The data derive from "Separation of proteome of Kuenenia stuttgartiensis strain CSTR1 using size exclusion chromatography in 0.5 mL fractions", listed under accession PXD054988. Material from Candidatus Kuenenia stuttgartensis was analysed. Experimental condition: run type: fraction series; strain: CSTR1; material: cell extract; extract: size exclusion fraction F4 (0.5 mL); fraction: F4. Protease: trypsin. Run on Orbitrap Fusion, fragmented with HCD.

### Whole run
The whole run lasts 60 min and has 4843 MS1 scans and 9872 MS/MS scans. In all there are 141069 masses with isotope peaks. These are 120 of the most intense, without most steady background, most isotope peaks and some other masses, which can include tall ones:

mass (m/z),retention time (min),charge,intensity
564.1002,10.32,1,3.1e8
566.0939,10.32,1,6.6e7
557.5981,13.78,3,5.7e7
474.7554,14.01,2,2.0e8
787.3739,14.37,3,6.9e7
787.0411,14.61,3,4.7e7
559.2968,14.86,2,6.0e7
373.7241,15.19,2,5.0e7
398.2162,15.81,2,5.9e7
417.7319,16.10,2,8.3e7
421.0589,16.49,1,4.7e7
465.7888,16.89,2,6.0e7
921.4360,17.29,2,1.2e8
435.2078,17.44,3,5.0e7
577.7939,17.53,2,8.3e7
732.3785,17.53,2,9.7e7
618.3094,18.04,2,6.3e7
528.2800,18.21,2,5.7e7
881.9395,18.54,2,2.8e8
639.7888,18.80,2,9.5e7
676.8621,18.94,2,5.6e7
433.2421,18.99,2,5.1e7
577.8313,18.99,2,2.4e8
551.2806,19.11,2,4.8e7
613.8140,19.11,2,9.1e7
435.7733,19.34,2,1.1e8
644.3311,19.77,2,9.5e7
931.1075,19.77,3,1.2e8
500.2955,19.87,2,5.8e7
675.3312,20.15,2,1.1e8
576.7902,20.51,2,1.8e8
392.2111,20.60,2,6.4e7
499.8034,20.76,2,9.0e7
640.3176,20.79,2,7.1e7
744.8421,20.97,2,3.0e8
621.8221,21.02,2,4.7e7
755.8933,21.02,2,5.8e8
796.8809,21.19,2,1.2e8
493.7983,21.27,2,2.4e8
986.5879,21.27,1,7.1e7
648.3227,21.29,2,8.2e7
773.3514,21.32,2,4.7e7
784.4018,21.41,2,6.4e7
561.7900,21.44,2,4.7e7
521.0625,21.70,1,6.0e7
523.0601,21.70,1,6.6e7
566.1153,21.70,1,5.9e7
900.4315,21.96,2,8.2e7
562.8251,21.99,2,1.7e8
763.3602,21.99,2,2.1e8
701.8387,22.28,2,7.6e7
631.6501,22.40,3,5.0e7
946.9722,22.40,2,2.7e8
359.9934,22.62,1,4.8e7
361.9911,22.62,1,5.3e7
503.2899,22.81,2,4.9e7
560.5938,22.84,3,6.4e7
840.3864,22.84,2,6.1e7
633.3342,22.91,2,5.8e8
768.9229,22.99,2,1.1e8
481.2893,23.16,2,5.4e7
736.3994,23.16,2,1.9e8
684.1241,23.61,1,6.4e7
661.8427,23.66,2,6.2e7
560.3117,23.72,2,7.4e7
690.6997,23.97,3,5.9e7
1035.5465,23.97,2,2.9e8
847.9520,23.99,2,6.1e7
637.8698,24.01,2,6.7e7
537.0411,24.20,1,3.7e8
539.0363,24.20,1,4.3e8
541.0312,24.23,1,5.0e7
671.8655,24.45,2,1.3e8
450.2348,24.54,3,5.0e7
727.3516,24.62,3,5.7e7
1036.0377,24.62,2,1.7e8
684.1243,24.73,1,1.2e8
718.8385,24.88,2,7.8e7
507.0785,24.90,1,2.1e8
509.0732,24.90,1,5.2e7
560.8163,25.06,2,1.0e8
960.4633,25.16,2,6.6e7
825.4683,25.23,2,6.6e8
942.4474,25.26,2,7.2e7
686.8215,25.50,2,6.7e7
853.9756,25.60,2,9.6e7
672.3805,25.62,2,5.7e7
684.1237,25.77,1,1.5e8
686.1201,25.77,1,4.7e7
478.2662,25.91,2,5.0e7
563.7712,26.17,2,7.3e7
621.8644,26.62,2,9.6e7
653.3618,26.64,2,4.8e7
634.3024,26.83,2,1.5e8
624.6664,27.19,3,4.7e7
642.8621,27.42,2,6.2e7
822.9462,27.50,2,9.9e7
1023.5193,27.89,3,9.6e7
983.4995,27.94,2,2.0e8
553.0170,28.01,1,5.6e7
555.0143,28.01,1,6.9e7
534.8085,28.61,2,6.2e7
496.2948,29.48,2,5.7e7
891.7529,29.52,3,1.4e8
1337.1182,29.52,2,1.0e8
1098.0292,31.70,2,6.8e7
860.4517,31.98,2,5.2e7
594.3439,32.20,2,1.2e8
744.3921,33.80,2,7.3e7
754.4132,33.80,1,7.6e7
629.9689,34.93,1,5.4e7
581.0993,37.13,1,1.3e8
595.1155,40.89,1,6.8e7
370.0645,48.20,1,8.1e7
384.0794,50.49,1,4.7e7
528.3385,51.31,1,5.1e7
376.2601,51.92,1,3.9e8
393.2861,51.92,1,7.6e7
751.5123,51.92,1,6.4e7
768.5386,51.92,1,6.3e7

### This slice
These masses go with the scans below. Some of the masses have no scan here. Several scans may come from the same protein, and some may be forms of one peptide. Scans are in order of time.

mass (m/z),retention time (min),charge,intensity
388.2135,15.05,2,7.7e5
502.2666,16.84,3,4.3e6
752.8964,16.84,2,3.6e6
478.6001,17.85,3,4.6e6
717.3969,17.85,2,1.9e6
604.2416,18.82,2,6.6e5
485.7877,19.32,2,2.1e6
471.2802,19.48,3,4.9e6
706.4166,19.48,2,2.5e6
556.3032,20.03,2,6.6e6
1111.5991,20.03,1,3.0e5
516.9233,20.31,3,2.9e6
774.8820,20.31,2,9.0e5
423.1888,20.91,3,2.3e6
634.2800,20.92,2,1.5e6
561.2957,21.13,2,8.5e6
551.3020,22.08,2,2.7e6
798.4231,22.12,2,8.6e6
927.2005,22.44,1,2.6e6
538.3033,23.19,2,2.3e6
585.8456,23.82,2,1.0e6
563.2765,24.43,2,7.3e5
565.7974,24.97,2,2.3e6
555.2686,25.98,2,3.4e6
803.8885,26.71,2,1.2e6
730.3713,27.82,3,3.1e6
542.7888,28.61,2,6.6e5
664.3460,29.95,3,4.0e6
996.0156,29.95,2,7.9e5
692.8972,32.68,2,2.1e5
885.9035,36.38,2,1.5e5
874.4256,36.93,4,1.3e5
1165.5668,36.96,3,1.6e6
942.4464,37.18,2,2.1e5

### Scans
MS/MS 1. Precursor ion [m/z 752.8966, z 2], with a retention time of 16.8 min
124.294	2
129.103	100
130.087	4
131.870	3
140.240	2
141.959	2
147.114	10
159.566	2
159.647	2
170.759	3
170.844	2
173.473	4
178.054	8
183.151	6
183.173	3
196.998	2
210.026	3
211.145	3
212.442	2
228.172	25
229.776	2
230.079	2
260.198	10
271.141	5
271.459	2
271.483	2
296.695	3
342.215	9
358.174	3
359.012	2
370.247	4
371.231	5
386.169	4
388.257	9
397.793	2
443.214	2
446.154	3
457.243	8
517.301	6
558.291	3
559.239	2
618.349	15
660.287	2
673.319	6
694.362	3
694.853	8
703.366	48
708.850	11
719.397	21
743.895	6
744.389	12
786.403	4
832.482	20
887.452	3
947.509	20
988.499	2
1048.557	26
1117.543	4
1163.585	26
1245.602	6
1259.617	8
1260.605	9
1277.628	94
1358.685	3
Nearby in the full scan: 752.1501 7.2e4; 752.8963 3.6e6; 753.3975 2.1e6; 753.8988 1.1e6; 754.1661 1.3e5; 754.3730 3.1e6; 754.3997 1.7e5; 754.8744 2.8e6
Candidate: VKNDTDLTTEQLK
Probability: 0.99
Source protein: Pyruvate, phosphate dikinase (ppsA, Q1Q177, Kuenenia stuttgartiensis)
Assignments: y1-H2O at 129.103, y11 at 1277.628, y12++ at 703.366, y9 at 1048.557, y10 at 1163.585, b2 at 228.172, y6 at 719.397, y7 at 832.482, y8 at 947.509, y5 at 618.349, precursor-NH3++ at 744.389, y1 at 147.114, y2 at 260.198, b3 at 342.215, y11-NH3 at 1260.605, y3 at 388.257, y12-NH3++ at 694.853, y11-H2O at 1259.617, b4 at 457.243, y4 at 517.301, b6 at 673.319, precursor-H2O++ at 743.895, b11 at 1245.602, y3-NH3 at 371.231, b7 at 786.403, y3-H2O at 370.247, y1-NH3 at 130.087, b10 at 1117.543, y12-H2O++ at 694.362, int NDTD at 446.154, b8 at 887.452, b2-NH3 at 211.145, int KND at 358.174, b12 at 1358.685, b5 at 558.291, b9 at 988.499, int ND at 230.079

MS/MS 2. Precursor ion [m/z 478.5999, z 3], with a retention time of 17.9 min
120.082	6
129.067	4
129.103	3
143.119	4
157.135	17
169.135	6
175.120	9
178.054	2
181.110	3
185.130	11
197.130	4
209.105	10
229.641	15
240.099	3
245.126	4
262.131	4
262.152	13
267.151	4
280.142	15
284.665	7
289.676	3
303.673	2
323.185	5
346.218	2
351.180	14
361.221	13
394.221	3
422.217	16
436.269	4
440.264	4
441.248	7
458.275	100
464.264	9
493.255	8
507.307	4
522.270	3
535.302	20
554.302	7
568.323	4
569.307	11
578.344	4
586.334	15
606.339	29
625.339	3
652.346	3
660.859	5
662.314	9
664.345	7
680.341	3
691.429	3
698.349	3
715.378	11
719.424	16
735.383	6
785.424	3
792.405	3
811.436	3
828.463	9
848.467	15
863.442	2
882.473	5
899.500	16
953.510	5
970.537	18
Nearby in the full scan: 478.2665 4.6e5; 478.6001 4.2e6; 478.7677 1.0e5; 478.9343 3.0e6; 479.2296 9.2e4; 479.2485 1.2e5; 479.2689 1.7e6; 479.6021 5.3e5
Candidate: LAAAHAALEQPVSR
Probability: 0.99
Source protein: Pyruvate, phosphate dikinase (ppsA, Q1Q177, Kuenenia stuttgartiensis)
Assignments: y4 at 458.275, b7 at 606.339, b6 at 535.302, y9 at 970.537, a2 at 157.135, y8 at 899.500, b8 at 719.424, y4++ at 229.641, y5 at 586.334, b9 at 848.467, int AAH at 280.142, int AAAH at 351.180, y3 at 361.221, y2 at 262.152, b2 at 185.130, y5-NH3 at 569.307, y6 at 715.378, int AH at 209.105, y1 at 175.120, y7 at 828.463, b5 at 464.264, y4-NH3 at 441.248, y5-H2O++ at 284.665, y10++ at 554.302, int PV-CO at 169.135, y13++ at 660.859, y8-NH3 at 882.473, y9-NH3 at 953.510, y2-NH3 at 245.126, a6 at 507.307, a7 at 578.344, a5 at 436.269, y4-H2O at 440.264, y5-H2O at 568.323, int PV at 197.130, y6-NH3 at 698.349, a8 at 691.429, y7-NH3 at 811.436, y12++ at 625.339, int AH-CO at 181.110, y13-NH3++ at 652.346, b7++ at 303.673

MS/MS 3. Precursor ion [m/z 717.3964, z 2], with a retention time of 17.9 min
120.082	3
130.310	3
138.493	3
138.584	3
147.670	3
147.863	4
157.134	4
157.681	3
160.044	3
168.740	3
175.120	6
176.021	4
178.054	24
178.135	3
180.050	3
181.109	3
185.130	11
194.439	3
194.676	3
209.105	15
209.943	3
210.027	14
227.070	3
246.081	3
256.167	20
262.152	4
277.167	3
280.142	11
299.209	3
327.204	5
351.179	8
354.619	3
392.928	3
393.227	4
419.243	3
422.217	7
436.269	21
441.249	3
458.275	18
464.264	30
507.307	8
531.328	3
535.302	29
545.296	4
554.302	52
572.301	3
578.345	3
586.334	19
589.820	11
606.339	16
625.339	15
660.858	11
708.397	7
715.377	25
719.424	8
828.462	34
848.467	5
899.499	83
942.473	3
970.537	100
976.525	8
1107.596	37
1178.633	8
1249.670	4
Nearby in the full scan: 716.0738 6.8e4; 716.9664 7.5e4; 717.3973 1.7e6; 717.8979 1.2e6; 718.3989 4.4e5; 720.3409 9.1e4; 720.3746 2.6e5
Same neutral mass as scan 2, at another charge and at about the same time. Recurring here: scan 2's y5, y6, y7, y8, y9, y10++, y12++ and y13++.
Candidate: LAAAHAALEQPVSR
Probability: 0.99
Source protein: Pyruvate, phosphate dikinase (ppsA, Q1Q177, Kuenenia stuttgartiensis)
Assignments: y9 at 970.537, y8 at 899.499, y10++ at 554.302, y10 at 1107.596, y7 at 828.462, b5 at 464.264, b6 at 535.302, y6 at 715.377, a5 at 436.269, b3 at 256.167, y5 at 586.334, y4 at 458.275, b7 at 606.339, int AH at 209.105, y12++ at 625.339, y13++ at 660.858, b2 at 185.130, int AAH at 280.142, y11++ at 589.820, a6 at 507.307, b8 at 719.424, int AAAH at 351.179, y11 at 1178.633, b10 at 976.525, precursor-H2O++ at 708.397, y1 at 175.120, b4 at 327.204, b9 at 848.467, y12 at 1249.670, y10-H2O++ at 545.296, y2 at 262.152, int HAAL at 393.227, a2 at 157.134, a4 at 299.209, int AH-CO at 181.109, y4-NH3 at 441.249, a7 at 578.345

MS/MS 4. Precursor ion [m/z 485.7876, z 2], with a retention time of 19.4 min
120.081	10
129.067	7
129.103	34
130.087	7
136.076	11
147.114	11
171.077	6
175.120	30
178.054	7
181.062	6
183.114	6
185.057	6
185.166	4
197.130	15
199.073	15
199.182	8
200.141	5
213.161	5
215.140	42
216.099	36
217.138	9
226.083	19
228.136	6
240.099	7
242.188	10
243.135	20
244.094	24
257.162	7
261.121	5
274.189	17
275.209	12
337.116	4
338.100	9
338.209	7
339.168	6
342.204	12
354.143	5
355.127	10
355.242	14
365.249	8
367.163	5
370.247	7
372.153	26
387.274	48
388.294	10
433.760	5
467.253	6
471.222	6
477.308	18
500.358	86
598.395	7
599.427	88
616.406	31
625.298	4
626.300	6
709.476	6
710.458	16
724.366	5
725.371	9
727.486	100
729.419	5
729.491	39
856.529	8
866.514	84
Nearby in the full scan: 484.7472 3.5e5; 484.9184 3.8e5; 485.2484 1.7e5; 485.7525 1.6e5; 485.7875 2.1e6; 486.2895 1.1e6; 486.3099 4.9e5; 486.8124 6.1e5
Candidate: NEQVILVR
Probability: 0.99
Source protein: Pyruvate, phosphate dikinase (ppsA, Q1Q177, Kuenenia stuttgartiensis)
Assignments: y6 at 727.486, y5 at 599.427, y4 at 500.358, y3 at 387.274, a2 at 216.099, y1 at 175.120, b3 at 372.153, b2 at 244.094, b2-H2O at 226.083, y2 at 274.189, y6-NH3 at 710.458, b3-NH3 at 355.127, y7 at 856.529, y3-NH3 at 370.247, y2-NH3 at 257.162, int QV at 228.136, b4 at 471.222, int QV-CO at 200.141, int VI at 213.161, b3-H2O at 354.143, int VI-CO at 185.166

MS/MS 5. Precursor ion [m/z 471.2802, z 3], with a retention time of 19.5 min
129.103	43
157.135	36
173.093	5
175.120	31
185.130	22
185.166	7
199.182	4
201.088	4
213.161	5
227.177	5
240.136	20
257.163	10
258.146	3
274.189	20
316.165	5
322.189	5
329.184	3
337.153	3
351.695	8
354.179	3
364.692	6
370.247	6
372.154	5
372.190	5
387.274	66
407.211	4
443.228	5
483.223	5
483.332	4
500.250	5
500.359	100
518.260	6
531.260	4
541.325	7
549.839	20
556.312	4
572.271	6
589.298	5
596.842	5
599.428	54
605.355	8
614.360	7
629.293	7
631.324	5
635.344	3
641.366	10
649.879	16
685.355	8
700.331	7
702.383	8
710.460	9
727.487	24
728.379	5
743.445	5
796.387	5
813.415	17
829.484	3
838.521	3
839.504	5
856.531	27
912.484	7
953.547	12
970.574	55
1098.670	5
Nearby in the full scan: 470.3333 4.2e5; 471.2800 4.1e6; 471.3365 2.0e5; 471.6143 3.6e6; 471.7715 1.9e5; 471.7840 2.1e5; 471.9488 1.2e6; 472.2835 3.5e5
Compared with scan 4, the neutral mass is about 441.26 Da heavier. The peaks in common include scan 4's y1, y2, y3, y4, y5, y6 and y7. Moved by the same mass: that scan's b2 to 685.355 (b6 here), b3 to 813.415 (b7 here), b4 to 912.484 (b8 here).
Candidate: LAEKNEQVILVR
Probability: 0.99
Source protein: Pyruvate, phosphate dikinase (ppsA, Q1Q177, Kuenenia stuttgartiensis)
Assignments: y4 at 500.359, y3 at 387.274, y8 at 970.574, y5 at 599.428, a2 at 157.135, y1 at 175.120, y7 at 856.531, y6 at 727.487, b2 at 185.130, y9++ at 549.839, int EK-H2O at 240.136, y2 at 274.189, b7 at 813.415, y11++ at 649.879, y8-NH3 at 953.547, y2-NH3 at 257.163, y11-NH3++ at 641.366, y6-NH3 at 710.460, b6 at 685.355, y10-H2O++ at 605.355, y9-NH3++ at 541.325, b8 at 912.484, int VI-CO at 185.166, y10++ at 614.360, y3-NH3 at 370.247, int VI at 213.161, y9 at 1098.670, int NEQ at 372.154, y7-NH3 at 839.504, int AEKN at 443.228, int IL at 227.177, int EKN at 372.190, int AE-CO at 173.093, int KNEQ at 500.250, b7-NH3 at 796.387, int IL-CO at 199.182, b5 at 556.312, int AE at 201.088, b7++ at 407.211, y4-NH3 at 483.332, int AEK at 329.184, int EK at 258.146, y7-H2O at 838.521, int EKN-H2O at 354.179

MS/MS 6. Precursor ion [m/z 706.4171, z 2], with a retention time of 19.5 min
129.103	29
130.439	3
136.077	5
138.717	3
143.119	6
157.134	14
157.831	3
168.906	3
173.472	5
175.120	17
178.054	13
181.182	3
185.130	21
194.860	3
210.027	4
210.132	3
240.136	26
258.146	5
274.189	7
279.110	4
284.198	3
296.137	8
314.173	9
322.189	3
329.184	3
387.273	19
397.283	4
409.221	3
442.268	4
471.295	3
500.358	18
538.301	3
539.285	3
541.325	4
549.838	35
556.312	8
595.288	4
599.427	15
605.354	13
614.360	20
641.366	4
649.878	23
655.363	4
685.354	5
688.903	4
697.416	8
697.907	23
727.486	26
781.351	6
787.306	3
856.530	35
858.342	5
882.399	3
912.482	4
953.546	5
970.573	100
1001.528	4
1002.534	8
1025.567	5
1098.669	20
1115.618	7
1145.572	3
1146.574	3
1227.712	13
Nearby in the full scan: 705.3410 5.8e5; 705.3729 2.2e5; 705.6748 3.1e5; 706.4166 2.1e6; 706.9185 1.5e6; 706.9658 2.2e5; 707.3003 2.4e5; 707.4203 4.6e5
Same neutral mass as scan 5, in a different charge state and at about the same time. Shared peaks include scan 5's y5, y6, y7, y8, y9, y9++, y10++ and y11++.
Candidate: LAEKNEQVILVR
Probability: 0.99
Source protein: Pyruvate, phosphate dikinase (ppsA, Q1Q177, Kuenenia stuttgartiensis)
Assignments: y8 at 970.573, y7 at 856.530, y9++ at 549.838, y6 at 727.486, int EK-H2O at 240.136, y11++ at 649.878, precursor-NH3++ at 697.907, b2 at 185.130, y9 at 1098.669, y10++ at 614.360, y3 at 387.273, y4 at 500.358, y1 at 175.120, y5 at 599.427, a2 at 157.134, y10 at 1227.712, y10-H2O++ at 605.354, b3 at 314.173, precursor-H2O++ at 697.416, b5 at 556.312, y2 at 274.189, int EK at 258.146, b9 at 1025.567, b6 at 685.354, y8-NH3 at 953.546, b8 at 912.482, y9-NH3++ at 541.325, y11-NH3++ at 641.366, b4 at 442.268, int AEK at 329.184, b5-NH3 at 539.285, b5-H2O at 538.301

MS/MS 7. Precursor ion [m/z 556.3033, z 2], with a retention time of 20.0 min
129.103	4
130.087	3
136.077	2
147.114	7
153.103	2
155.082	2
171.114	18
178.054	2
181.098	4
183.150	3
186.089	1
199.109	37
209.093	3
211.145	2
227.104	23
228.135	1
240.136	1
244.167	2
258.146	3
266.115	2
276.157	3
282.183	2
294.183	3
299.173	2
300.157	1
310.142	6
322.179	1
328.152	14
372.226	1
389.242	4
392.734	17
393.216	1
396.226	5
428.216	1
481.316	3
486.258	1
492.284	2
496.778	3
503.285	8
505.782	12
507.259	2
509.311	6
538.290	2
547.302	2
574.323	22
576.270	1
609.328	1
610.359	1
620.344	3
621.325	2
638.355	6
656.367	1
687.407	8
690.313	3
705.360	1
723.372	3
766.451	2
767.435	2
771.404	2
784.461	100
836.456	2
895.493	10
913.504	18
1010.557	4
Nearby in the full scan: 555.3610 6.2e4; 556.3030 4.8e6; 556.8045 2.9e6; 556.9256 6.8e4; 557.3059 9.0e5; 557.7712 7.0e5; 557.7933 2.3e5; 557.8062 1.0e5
Candidate: TPEPIANLEK
Probability: 0.99
Source protein: Pyruvate, phosphate dikinase (ppsA, Q1Q177, Kuenenia stuttgartiensis)
Assignments: y7 at 784.461, b2 at 199.109, int PE at 227.104, y5 at 574.323, a2 at 171.114, y8 at 913.504, y7++ at 392.734, b3 at 328.152, y9++ at 505.782, y8-H2O at 895.493, y6 at 687.407, y4 at 503.285, y1 at 147.114, int PIANLE at 638.355, b3-H2O at 310.142, int PIANL at 509.311, int PIAN at 396.226, y1-H2O at 129.103, y3 at 389.242, y9 at 1010.557, b2-H2O at 181.098, int PI-CO at 183.150, y1-NH3 at 130.087, y2 at 276.157, y2-H2O at 258.146, int PE-H2O at 209.093, b7 at 723.372, y9-H2O++ at 496.778, y7-H2O at 766.451, y7-NH3 at 767.435, precursor-H2O++ at 547.302, int IAN at 299.173, int PIA at 282.183, b8 at 836.456, int PI at 211.145, b5 at 538.290, b7-H2O at 705.360, int ANLE at 428.216, b6 at 609.328, int AN at 186.089, int NL at 228.135, a3 at 300.157, y4-NH3 at 486.258

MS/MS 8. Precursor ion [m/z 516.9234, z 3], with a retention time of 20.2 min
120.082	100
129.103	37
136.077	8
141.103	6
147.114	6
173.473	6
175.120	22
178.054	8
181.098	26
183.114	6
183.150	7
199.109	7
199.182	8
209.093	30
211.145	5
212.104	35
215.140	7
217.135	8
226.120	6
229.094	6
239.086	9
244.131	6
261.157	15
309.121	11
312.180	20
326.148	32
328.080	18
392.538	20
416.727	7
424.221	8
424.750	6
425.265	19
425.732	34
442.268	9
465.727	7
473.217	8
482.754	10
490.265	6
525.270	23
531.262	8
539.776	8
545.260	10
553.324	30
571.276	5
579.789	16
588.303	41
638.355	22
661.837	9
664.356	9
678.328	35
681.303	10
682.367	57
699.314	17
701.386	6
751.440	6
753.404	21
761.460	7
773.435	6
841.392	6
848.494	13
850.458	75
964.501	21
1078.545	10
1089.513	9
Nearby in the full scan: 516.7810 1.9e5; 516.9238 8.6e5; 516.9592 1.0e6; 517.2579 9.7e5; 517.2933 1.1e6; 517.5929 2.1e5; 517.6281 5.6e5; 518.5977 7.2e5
Candidate: EPFPNNPAEQLHR
Probability: 0.99
Source protein: Pyruvate, phosphate dikinase (ppsA, Q1Q177, Kuenenia stuttgartiensis)
Assignments: F immonium at 120.082, y7 at 850.458, y5 at 682.367, y10++ at 588.303, int PN at 212.104, y7++ at 425.732, int PNN at 326.148, y4 at 553.324, b2-H2O at 209.093, y1 at 175.120, y6 at 753.404, y8 at 964.501, y10+++ at 392.538, y2 at 312.180, y3 at 425.265, b6 at 699.314, y10-NH3++ at 579.789, b6-H2O at 681.303, y9 at 1078.545, y8++ at 482.754, y11++ at 661.837, y5-H2O at 664.356, y9-NH3++ at 531.262, y9++ at 539.776, int FPNN at 473.217, y7-H2O++ at 416.727, a2 at 199.109, int NN at 229.094
Further peaks fit a co-eluting peptide: KLSEKDPLITYNK [z=3] - y1 at 147.114, y2 at 261.157, y3 at 424.221, y4 at 525.270, y5 at 638.355, b6 at 701.386, y6 at 751.440, y7 at 848.494

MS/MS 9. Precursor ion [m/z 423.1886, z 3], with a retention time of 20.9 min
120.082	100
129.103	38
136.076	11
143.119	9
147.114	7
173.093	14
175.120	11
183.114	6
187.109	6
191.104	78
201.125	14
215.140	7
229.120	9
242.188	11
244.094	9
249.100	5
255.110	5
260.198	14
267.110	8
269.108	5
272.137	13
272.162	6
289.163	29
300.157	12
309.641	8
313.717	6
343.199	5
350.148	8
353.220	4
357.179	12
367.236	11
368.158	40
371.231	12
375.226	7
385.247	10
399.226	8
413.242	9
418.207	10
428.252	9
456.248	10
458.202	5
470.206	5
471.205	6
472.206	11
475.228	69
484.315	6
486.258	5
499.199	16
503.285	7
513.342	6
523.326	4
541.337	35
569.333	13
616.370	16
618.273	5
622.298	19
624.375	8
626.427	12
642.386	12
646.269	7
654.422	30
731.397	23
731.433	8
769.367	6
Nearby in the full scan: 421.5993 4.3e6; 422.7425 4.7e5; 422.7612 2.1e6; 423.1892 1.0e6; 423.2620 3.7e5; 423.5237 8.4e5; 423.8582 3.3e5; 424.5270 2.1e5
Candidate: TEHMFFGENR
Probability: 0.99
Source protein: Pyruvate, phosphate dikinase (ppsA, Q1Q177, Kuenenia stuttgartiensis)
Assignments: F immonium at 120.082, y4 at 475.228, b3 at 368.158, y2 at 289.163, y5 at 622.298, b4 at 499.199, y2-NH3 at 272.137, y1 at 175.120, y3 at 418.207, b3-H2O at 350.148, b5 at 646.269, y6 at 769.367, a4 at 471.205, y4-NH3 at 458.202, a5 at 618.273

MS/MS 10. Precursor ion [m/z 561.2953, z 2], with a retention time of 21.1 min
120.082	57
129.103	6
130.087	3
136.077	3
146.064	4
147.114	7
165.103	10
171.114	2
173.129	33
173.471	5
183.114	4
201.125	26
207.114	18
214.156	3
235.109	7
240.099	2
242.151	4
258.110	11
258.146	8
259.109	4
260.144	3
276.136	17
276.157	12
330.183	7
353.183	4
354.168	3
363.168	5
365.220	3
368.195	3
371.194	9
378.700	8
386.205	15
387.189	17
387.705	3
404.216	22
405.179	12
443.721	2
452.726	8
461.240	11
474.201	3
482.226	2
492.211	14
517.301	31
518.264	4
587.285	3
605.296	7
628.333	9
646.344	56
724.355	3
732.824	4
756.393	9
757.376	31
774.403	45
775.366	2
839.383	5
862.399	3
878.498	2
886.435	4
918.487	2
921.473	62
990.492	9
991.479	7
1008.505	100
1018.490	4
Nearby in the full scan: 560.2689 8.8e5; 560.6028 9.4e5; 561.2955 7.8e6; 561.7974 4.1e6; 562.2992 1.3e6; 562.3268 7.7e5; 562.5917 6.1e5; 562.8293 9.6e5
Candidate: ISFQEIQEK
Probability: 0.99
Source protein: Pyruvate, phosphate dikinase (ppsA, Q1Q177, Kuenenia stuttgartiensis)
Assignments: y8 at 1008.505, y7 at 921.473, F immonium at 120.082, y5 at 646.344, y6 at 774.403, a2 at 173.129, y6-NH3 at 757.376, y4 at 517.301, b2 at 201.125, y3 at 404.216, int SF-CO at 207.114, int FQ at 276.136, y3-NH3 at 387.189, y3-H2O at 386.205, int SFQE at 492.211, y2 at 276.157, int FQE at 405.179, y7++ at 461.240, int QE at 258.110, int QEI at 371.194, y6-H2O at 756.393, y5-H2O at 628.333, y8-H2O at 990.492, y6-H2O++ at 378.700, y7-NH3++ at 452.726, y2-H2O at 258.146, y1 at 147.114, b5 at 605.296, b3-H2O at 330.183, int SF at 235.109, y8-NH3 at 991.479, y1-H2O at 129.103, int SFQ at 363.168, int IQ at 242.151, int QEI-H2O at 353.183, b2-H2O at 183.114, int FQEI at 518.264, y6++ at 387.705, b5-H2O at 587.285, y1-NH3 at 130.087, int IQ-CO at 214.156, int QE-H2O at 240.099

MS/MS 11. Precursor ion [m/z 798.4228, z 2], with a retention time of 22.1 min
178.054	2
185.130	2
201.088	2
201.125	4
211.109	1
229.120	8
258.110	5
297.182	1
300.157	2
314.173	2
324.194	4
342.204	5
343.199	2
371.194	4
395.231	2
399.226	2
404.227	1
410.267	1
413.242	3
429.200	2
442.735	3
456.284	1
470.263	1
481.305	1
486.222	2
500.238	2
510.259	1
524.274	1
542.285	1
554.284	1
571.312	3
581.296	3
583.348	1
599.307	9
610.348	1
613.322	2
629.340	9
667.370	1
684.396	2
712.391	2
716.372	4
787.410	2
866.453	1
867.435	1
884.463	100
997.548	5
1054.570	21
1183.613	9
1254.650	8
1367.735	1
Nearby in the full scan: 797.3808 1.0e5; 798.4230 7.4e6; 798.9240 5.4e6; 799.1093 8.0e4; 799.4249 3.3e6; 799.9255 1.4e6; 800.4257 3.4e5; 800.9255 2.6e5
Candidate: EVIAEGLPASPGAATGR
Probability: 0.99
Source protein: Pyruvate, phosphate dikinase (ppsA, Q1Q177, Kuenenia stuttgartiensis)
Assignments: y10 at 884.463, y12 at 1054.570, y7 at 629.340, b6 at 599.307, y13 at 1183.613, y14 at 1254.650, b2 at 229.120, y11 at 997.548, b3 at 342.204, int AEG at 258.110, y8 at 716.372, b3-H2O at 324.194, int IAEG at 371.194, a2 at 201.125, b4 at 413.242, b6-H2O at 581.296, a6 at 571.312, y10++ at 442.735, b4-H2O at 395.231, y9 at 787.410, b7 at 712.391, int IAE at 314.173, int AE at 201.088, a7 at 684.396, int EGL at 300.157, int IA at 185.130, b5 at 542.285, y10-NH3 at 867.435, y15 at 1367.735, y10-H2O at 866.453, b5-H2O at 524.274, y4 at 404.227, b2-H2O at 211.109

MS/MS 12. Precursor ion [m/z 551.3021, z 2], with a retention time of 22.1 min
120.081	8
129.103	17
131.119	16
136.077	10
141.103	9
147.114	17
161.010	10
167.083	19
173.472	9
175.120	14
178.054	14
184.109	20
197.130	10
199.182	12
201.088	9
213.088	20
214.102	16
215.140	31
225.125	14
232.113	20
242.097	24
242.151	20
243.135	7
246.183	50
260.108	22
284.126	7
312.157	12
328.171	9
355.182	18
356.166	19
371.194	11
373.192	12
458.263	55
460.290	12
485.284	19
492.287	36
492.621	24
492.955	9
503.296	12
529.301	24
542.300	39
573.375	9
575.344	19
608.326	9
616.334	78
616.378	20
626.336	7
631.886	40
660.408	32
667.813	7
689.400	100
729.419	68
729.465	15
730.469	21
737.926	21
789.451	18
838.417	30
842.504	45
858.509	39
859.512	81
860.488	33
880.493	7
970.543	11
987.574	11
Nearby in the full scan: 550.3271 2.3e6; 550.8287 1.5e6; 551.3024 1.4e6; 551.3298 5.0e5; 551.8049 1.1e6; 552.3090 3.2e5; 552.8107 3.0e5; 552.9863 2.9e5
Candidate: QMILSAPDVK
Probability: 0.99
Source protein: Pyruvate, phosphate dikinase (ppsA, Q1Q177, Kuenenia stuttgartiensis)
Assignments: y6 at 616.334, y7 at 729.419, y4 at 458.263, y2 at 246.183, y8 at 842.504, precursor-H2O++ at 542.300, b8-H2O at 838.417, y5 at 529.301, b2-H2O at 242.097, b2 at 260.108, a2 at 232.113, b3-NH3 at 356.166, b3-H2O at 355.182, y1-H2O at 129.103, y1 at 147.114, int PDV at 312.157, b3 at 373.192, int APD at 284.126, b6-H2O at 626.336
Further peaks fit a co-eluting peptide: IQEIINTIR [z=2] - y1 at 175.120, b2 at 242.151, b3 at 371.194, y4 at 503.296, y5 at 616.378, y6 at 729.465, y7 at 858.509

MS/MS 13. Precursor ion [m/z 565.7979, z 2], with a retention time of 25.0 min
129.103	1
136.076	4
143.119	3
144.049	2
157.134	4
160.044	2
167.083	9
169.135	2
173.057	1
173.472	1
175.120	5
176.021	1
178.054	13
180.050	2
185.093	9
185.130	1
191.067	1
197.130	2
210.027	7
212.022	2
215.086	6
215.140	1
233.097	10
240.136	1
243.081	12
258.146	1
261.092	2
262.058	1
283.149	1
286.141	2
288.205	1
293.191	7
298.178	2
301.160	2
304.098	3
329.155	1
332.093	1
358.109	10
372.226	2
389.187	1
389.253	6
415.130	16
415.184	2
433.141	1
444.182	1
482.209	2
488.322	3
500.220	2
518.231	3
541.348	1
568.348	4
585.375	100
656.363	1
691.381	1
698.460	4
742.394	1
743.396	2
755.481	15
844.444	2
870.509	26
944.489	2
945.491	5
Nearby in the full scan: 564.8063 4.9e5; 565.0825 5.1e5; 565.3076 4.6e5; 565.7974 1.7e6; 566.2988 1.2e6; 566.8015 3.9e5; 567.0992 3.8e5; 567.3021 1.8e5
Candidate: EMDGLPVTIR
Probability: 0.99
Source protein: Pyruvate, phosphate dikinase (ppsA, Q1Q177, Kuenenia stuttgartiensis)
Assignments: y5 at 585.375, y8 at 870.509, b4-H2O at 415.130, y7 at 755.481, b2-H2O at 243.081, a2 at 233.097, b3-H2O at 358.109, y5++ at 293.191, y3 at 389.253, y1 at 175.120, y6 at 698.460, y5-NH3 at 568.348, y4 at 488.322, int MDG at 304.098, int PV-CO at 169.135, int DGL at 286.141, int PVT at 298.178, y3-NH3 at 372.226, int PV at 197.130, b2 at 261.092, y2 at 288.205, int DG at 173.057, b4 at 433.141, int TI at 215.140

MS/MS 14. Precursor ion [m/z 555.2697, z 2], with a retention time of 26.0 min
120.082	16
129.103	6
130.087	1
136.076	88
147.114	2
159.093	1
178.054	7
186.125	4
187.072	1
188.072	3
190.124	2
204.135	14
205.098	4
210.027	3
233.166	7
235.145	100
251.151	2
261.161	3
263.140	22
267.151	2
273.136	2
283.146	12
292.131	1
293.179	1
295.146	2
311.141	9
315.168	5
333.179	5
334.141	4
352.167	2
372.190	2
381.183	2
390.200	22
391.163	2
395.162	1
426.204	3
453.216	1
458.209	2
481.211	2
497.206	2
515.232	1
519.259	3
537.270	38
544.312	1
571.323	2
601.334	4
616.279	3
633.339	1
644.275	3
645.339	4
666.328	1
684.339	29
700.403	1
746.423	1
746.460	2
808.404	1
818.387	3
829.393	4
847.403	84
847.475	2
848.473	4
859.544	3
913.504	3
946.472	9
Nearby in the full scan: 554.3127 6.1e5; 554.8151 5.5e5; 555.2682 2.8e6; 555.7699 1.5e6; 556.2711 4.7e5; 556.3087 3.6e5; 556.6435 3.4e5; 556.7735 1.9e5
Candidate: YVYFFGEGK
Probability: 0.99
Source protein: Pyruvate, phosphate dikinase (ppsA, Q1Q177, Kuenenia stuttgartiensis)
Assignments: a2 at 235.145, Y immonium at 136.076, y7 at 847.403, y5 at 537.270, y6 at 684.339, b2 at 263.140, y4 at 390.200, F immonium at 120.082, y2 at 204.135, int YF-CO at 283.146, int YF at 311.141, y8 at 946.472, y1-H2O at 129.103, y3 at 333.179, y3-H2O at 315.168, int FGE at 334.141, int FG at 205.098, y7-H2O at 829.393, y2-H2O at 186.125, y5-H2O at 519.259, b3 at 426.204, int FF at 295.146, int FFGE at 481.211, int FFG at 352.167, y1 at 147.114, int FGEG at 391.163, int YFF at 458.209, int FF-CO at 267.151, y4-H2O at 372.190, int GE at 187.072, y6-H2O at 666.328, y1-NH3 at 130.087, int YFFG at 515.232

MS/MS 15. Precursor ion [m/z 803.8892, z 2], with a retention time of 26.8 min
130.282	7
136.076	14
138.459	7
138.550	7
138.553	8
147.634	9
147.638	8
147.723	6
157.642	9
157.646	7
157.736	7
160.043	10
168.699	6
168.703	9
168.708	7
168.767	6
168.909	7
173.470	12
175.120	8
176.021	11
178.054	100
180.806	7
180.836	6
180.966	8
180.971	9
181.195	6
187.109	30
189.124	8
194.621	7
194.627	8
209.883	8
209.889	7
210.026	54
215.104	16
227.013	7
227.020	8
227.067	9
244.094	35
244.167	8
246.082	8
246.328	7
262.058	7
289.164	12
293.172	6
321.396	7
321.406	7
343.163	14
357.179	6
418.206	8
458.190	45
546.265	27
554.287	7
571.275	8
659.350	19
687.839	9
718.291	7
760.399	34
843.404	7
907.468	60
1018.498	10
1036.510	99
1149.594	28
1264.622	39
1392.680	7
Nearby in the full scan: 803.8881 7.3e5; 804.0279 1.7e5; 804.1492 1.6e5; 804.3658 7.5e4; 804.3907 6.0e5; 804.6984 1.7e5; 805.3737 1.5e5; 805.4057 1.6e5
Candidate: DVQDIEFTIQENR
Probability: 0.99
Source protein: Pyruvate, phosphate dikinase (ppsA, Q1Q177, Kuenenia stuttgartiensis)
Assignments: y8 at 1036.510, y7 at 907.468, b4 at 458.190, y10 at 1264.622, int QD at 244.094, y6 at 760.399, a2 at 187.109, y9 at 1149.594, y4 at 546.265, y5 at 659.350, b2 at 215.104, b3 at 343.163, y2 at 289.164, y8-H2O at 1018.498, y11-H2O++ at 687.839, y3 at 418.206, y1 at 175.120, b5 at 571.275, y11 at 1392.680, int QDI at 357.179

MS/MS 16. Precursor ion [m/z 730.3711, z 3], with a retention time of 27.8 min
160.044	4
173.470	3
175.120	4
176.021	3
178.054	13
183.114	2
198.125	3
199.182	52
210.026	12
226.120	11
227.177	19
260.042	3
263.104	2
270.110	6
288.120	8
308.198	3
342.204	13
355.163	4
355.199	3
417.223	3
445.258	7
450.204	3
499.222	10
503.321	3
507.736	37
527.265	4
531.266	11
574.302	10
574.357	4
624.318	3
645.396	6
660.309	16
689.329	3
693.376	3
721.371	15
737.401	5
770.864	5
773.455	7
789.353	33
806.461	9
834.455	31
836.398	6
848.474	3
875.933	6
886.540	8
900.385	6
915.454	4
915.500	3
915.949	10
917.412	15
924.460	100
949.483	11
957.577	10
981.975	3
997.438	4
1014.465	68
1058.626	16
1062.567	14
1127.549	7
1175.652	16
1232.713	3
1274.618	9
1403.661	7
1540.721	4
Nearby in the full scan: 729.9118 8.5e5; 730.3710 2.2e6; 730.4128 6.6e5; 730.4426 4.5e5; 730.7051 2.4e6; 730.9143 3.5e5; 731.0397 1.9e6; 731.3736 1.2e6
Candidate: LLDPPLHEFLPQEENNQR
Probability: 0.99
Source protein: Pyruvate, phosphate dikinase (ppsA, Q1Q177, Kuenenia stuttgartiensis)
Assignments: y15++ at 924.460, y8 at 1014.465, a2 at 199.182, y8++ at 507.736, y6 at 789.353, b2 at 227.177, y5 at 660.309, b10 at 1175.652, int PPLHEF at 721.371, y7 at 917.412, b9 at 1062.567, b3 at 342.204, int PQ at 226.120, y4 at 531.266, y15-NH3++ at 915.949, int PPLHE at 574.302, y8-NH3++ at 499.222, y10 at 1274.618, int PPLH at 445.258, y9 at 1127.549, y11 at 1403.661, y7-NH3 at 900.385, y14++ at 875.933, y12++ at 770.864, int PLHEFL at 737.401, y8-NH3 at 997.438, y12 at 1540.721, y15-H2O++ at 915.454, y1 at 175.120, int LHEF at 527.265, int PQE at 355.163, y16++ at 981.975, int PQ-CO at 198.125, y7-H2O++ at 450.204, b8 at 915.500, y3 at 417.223, int PPL at 308.198, int PLHEF at 624.318
Further peaks fit a co-eluting peptide: ESAITALQAAGLSVK [z=2] - b3 at 288.120, y5 at 503.321, y6 at 574.357, y7 at 645.396, y8 at 773.455, y9 at 886.540, y10 at 957.577, y11 at 1058.626

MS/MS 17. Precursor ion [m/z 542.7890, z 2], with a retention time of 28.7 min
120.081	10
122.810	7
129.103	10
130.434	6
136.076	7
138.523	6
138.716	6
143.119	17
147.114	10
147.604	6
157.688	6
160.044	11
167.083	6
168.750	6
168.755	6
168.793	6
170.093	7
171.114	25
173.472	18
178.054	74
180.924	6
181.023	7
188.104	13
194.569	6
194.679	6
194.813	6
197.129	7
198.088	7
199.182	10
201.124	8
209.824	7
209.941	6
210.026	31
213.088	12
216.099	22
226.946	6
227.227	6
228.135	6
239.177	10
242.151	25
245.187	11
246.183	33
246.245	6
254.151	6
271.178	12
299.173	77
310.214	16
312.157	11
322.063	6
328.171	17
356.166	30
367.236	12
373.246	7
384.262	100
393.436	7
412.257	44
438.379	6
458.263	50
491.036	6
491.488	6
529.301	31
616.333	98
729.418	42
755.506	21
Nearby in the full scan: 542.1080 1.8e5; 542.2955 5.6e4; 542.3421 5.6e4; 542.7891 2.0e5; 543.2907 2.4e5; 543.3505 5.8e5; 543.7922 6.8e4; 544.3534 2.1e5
Relative to scan 12, this peptide measures about 17.03 Da lighter. Shared peaks include scan 12's y1, y2, y4, y5, y6 and y7. Shifted by that mass: that scan's b3 to 356.166.
Candidate: [Gln->pyro-Glu]-QMILSAPDVK
Probability: 0.99
Source protein: Pyruvate, phosphate dikinase (ppsA, Q1Q177, Kuenenia stuttgartiensis)
Assignments: y6 at 616.333, y4 at 458.263, y7 at 729.418, y2 at 246.183, y5 at 529.301, b3 at 356.166, a3 at 328.171, int PDV at 312.157, y1-H2O at 129.103, y1 at 147.114

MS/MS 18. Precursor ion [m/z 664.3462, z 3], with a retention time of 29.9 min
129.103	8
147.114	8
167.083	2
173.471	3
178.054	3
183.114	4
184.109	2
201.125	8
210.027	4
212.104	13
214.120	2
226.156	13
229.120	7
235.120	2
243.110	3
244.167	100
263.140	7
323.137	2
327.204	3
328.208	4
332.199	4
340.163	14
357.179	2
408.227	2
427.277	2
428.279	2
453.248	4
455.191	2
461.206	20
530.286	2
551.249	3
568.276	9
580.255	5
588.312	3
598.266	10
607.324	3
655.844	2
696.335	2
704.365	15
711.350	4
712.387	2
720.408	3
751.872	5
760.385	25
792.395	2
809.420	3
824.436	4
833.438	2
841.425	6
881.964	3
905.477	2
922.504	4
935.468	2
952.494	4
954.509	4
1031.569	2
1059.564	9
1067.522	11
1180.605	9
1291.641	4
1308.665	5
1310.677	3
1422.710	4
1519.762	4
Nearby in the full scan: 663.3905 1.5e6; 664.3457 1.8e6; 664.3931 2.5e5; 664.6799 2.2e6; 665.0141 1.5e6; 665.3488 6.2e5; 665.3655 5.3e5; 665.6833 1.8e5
Candidate: IDPNQLDQLLHPTFDPK
Probability: 0.99
Source protein: Pyruvate, phosphate dikinase (ppsA, Q1Q177, Kuenenia stuttgartiensis)
Assignments: y2 at 244.167, int PTFD at 461.206, y6 at 704.365, int PNQ at 340.163, y2-H2O at 226.156, int PN at 212.104, b5 at 568.276, a2 at 201.125, y1-H2O at 129.103, y1 at 147.114, b2 at 229.120, y7 at 841.425, y14-H2O++ at 824.436, int PNQL at 453.248, y8 at 954.509, y15+++ at 588.312, y15++ at 881.964, y11 at 1310.677, int NQ at 243.110, b5-NH3 at 551.249, int QLD at 357.179, y11++ at 655.844, int PN-CO at 184.109, int PNQLDQ at 696.335, y14++ at 833.438, int DPNQ at 455.191, y12++ at 712.387, int HP at 235.120

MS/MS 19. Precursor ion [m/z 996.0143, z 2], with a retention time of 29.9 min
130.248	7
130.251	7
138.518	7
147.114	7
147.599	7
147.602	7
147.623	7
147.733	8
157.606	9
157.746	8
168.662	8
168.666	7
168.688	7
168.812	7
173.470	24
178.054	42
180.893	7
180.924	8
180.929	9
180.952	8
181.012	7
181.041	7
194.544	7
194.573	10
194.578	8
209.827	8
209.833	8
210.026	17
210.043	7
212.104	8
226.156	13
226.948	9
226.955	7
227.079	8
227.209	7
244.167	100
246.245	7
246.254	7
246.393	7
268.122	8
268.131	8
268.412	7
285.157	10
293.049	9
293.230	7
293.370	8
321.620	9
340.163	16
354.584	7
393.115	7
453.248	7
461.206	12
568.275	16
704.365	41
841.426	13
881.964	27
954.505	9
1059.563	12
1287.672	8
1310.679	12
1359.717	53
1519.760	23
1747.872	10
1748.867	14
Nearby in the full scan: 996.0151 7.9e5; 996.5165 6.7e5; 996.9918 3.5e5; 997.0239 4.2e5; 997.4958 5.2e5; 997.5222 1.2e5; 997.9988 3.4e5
Same neutral mass as scan 18, at another charge and at about the same time. Shared peaks include that scan's b5, y1, y2, y6, y7, y8, y11 and y15++.
Candidate: IDPNQLDQLLHPTFDPK
Probability: 0.99
Source protein: Pyruvate, phosphate dikinase (ppsA, Q1Q177, Kuenenia stuttgartiensis)
Assignments: y2 at 244.167, y6 at 704.365, y15++ at 881.964, int PNQ at 340.163, b5 at 568.275, b15 iso1 at 1748.867, y2-H2O at 226.156, y7 at 841.426, y11 at 1310.679, int PTFD at 461.206, b15 at 1747.872, y8 at 954.505, b11 at 1287.672, int PNQL at 453.248, y1 at 147.114

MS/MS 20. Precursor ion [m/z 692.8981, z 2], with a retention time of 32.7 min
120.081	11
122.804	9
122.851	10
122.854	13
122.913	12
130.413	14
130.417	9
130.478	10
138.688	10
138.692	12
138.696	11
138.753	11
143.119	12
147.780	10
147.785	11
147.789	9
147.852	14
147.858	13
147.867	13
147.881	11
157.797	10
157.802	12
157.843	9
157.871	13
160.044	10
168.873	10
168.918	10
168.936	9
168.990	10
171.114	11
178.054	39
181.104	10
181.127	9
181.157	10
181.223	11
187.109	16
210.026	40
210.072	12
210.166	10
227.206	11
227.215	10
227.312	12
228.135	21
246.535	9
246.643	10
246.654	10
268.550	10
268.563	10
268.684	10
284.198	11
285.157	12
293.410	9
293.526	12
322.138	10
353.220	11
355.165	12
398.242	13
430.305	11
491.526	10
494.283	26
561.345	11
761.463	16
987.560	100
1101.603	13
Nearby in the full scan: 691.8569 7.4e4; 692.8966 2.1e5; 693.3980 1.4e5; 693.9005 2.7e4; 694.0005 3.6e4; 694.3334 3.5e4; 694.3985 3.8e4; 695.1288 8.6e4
Candidate: LGLNPETVMGLIK
Probability: 0.99
Source protein: Pyruvate, phosphate dikinase (ppsA, Q1Q177, Kuenenia stuttgartiensis)
Assignments: y9 at 987.560, y9++ at 494.283, y7 at 761.463, y10 at 1101.603, b4 at 398.242, int GLN at 285.157, a2 at 143.119, b3 at 284.198, b2 at 171.114, y5 at 561.345, y4 at 430.305

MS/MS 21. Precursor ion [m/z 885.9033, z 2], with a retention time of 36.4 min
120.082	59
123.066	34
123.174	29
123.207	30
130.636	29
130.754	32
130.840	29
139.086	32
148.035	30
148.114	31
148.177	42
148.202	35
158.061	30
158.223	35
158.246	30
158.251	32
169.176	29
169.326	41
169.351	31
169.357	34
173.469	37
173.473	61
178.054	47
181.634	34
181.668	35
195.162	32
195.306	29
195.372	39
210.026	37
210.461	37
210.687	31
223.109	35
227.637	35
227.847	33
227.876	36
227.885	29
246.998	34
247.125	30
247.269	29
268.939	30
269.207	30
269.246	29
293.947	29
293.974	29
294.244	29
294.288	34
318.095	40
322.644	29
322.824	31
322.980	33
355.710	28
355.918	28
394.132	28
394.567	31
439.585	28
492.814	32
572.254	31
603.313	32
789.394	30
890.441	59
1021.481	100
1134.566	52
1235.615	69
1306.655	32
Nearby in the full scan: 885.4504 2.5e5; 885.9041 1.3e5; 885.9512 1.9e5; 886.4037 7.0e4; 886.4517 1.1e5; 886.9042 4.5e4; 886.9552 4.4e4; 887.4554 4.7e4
Candidate: SDDFATLMTWADEIR
Probability: 0.99
Source protein: Pyruvate, phosphate dikinase (ppsA, Q1Q177, Kuenenia stuttgartiensis)
Assignments: y8 at 1021.481, y10 at 1235.615, F immonium at 120.082, y7 at 890.441, y9 at 1134.566, b3 at 318.095, y11 at 1306.655, y5 at 603.313, y6 at 789.394

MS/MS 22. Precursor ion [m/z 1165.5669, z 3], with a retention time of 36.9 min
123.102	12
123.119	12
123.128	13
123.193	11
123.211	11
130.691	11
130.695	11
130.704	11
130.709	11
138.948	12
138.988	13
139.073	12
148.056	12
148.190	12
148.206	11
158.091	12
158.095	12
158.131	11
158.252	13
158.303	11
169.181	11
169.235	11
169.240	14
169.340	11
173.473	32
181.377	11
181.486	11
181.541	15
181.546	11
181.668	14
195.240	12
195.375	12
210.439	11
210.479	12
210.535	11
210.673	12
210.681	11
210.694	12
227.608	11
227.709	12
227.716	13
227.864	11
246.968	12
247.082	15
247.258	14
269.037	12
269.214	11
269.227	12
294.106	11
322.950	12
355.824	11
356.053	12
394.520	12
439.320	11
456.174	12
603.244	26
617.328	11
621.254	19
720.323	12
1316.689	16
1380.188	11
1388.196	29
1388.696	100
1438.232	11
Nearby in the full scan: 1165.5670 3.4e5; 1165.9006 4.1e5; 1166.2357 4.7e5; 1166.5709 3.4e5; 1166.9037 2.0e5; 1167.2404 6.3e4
Candidate: DDVGSFVPEYIDNEILEKDPFQVLDQEGVGK
Probability: 0.60
Source protein: Pyruvate, phosphate dikinase (ppsA, Q1Q177, Kuenenia stuttgartiensis), if the peptide is right
Assignments: y24++ at 1388.196, b6-H2O at 603.244, b6 at 621.254, y12 at 1316.689, b7 at 720.323, b5-H2O at 456.174, y6 at 617.328

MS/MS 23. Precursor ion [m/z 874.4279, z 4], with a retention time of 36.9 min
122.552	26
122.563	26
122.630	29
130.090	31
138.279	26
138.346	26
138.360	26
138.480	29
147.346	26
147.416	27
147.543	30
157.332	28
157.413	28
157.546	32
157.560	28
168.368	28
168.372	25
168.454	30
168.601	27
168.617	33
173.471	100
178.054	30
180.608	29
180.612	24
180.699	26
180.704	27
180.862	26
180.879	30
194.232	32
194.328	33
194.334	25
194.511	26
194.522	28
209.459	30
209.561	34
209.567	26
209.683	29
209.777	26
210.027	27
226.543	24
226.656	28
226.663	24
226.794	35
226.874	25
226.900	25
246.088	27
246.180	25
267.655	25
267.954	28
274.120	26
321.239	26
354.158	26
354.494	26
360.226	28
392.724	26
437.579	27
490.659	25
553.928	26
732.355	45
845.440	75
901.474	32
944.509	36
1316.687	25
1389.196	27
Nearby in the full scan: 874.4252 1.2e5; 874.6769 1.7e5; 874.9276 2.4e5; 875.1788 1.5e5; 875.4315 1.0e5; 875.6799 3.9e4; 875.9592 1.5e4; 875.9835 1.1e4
Candidate: DDVGSFVPEYIDNEILEKDPFQVLDQEGVGK
Probability: 0.60
Source protein: Pyruvate, phosphate dikinase (ppsA, Q1Q177, Kuenenia stuttgartiensis), if the peptide is right
Assignments: y8 at 845.440, y7 at 732.355, y9 at 944.509, y16++ at 901.474, y4 at 360.226, y12 at 1316.687

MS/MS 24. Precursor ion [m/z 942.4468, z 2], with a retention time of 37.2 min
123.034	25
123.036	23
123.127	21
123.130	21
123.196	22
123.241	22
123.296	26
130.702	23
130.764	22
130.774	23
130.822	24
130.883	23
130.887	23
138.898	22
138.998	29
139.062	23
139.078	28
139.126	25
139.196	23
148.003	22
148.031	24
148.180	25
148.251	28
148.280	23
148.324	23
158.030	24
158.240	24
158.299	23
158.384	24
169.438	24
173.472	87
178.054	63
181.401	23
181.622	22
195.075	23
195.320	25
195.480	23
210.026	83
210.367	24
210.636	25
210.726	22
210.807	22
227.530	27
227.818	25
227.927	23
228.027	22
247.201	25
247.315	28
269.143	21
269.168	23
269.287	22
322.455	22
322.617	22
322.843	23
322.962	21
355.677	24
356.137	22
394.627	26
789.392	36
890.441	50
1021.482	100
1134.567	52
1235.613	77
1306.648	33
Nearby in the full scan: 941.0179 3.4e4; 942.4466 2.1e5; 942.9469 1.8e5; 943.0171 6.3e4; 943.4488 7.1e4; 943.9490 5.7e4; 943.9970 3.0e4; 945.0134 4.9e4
Compared with scan 21, the neutral mass is about 113.09 Da heavier. The peaks in common include that scan's y6, y7, y8, y9, y10 and y11.
Candidate: LSDDFATLMTWADEIR
Probability: 0.90
Source protein: Pyruvate, phosphate dikinase (ppsA, Q1Q177, Kuenenia stuttgartiensis)
Assignments: y8 at 1021.482, y10 at 1235.613, y9 at 1134.567, y7 at 890.441, y6 at 789.392, y11 at 1306.648

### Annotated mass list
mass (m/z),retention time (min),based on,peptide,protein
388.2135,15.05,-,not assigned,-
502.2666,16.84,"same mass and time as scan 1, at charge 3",VKNDTDLTTEQLK,ppsA
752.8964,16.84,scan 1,VKNDTDLTTEQLK,ppsA
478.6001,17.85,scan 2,LAAAHAALEQPVSR,ppsA
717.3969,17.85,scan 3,LAAAHAALEQPVSR,ppsA
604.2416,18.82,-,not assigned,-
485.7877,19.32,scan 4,NEQVILVR,ppsA
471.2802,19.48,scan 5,LAEKNEQVILVR,ppsA
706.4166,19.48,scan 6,LAEKNEQVILVR,ppsA
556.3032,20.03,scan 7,TPEPIANLEK,ppsA
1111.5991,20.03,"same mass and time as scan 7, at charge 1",TPEPIANLEK,ppsA
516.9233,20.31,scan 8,EPFPNNPAEQLHR,ppsA
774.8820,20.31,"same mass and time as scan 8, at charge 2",EPFPNNPAEQLHR,ppsA
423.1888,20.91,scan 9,TEHMFFGENR,ppsA
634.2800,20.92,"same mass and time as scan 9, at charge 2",TEHMFFGENR,ppsA
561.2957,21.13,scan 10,ISFQEIQEK,ppsA
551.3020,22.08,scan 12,QMILSAPDVK,ppsA
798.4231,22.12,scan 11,EVIAEGLPASPGAATGR,ppsA
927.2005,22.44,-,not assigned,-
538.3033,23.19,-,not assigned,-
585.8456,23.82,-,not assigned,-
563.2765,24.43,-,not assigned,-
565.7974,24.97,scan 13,EMDGLPVTIR,ppsA
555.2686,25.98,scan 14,YVYFFGEGK,ppsA
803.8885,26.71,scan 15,DVQDIEFTIQENR,ppsA
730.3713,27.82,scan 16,LLDPPLHEFLPQEENNQR,ppsA
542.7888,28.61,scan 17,[Gln->pyro-Glu]-QMILSAPDVK,ppsA
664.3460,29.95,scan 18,IDPNQLDQLLHPTFDPK,ppsA
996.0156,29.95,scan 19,IDPNQLDQLLHPTFDPK,ppsA
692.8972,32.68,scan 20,LGLNPETVMGLIK,ppsA
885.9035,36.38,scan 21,SDDFATLMTWADEIR,ppsA
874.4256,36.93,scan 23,DDVGSFVPEYIDNEILEKDPFQVLDQEGVGK (uncertain),"ppsA, if the peptide is right"
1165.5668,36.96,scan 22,DDVGSFVPEYIDNEILEKDPFQVLDQEGVGK (uncertain),"ppsA, if the peptide is right"
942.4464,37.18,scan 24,LSDDFATLMTWADEIR,ppsA

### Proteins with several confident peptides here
- Scans 1, 2, 3, 4, 5, 6, 7, 8, 9, 10, 11, 12, 13, 14, 15, 16, 17, 18, 19, 20, 21 and 24: 18 peptides of Pyruvate, phosphate dikinase (ppsA, Q1Q177, Kuenenia stuttgartiensis). These scans cover residues 5-13, 114-126, 170-182, 198-210, 291-300, 322-334, 372-388, 392-408, 419-430, 519-534, 564-573, 579-588, 651-678, 686-694 and 906-919 of its 922 residues. Scans 22 and 23 may belong here too.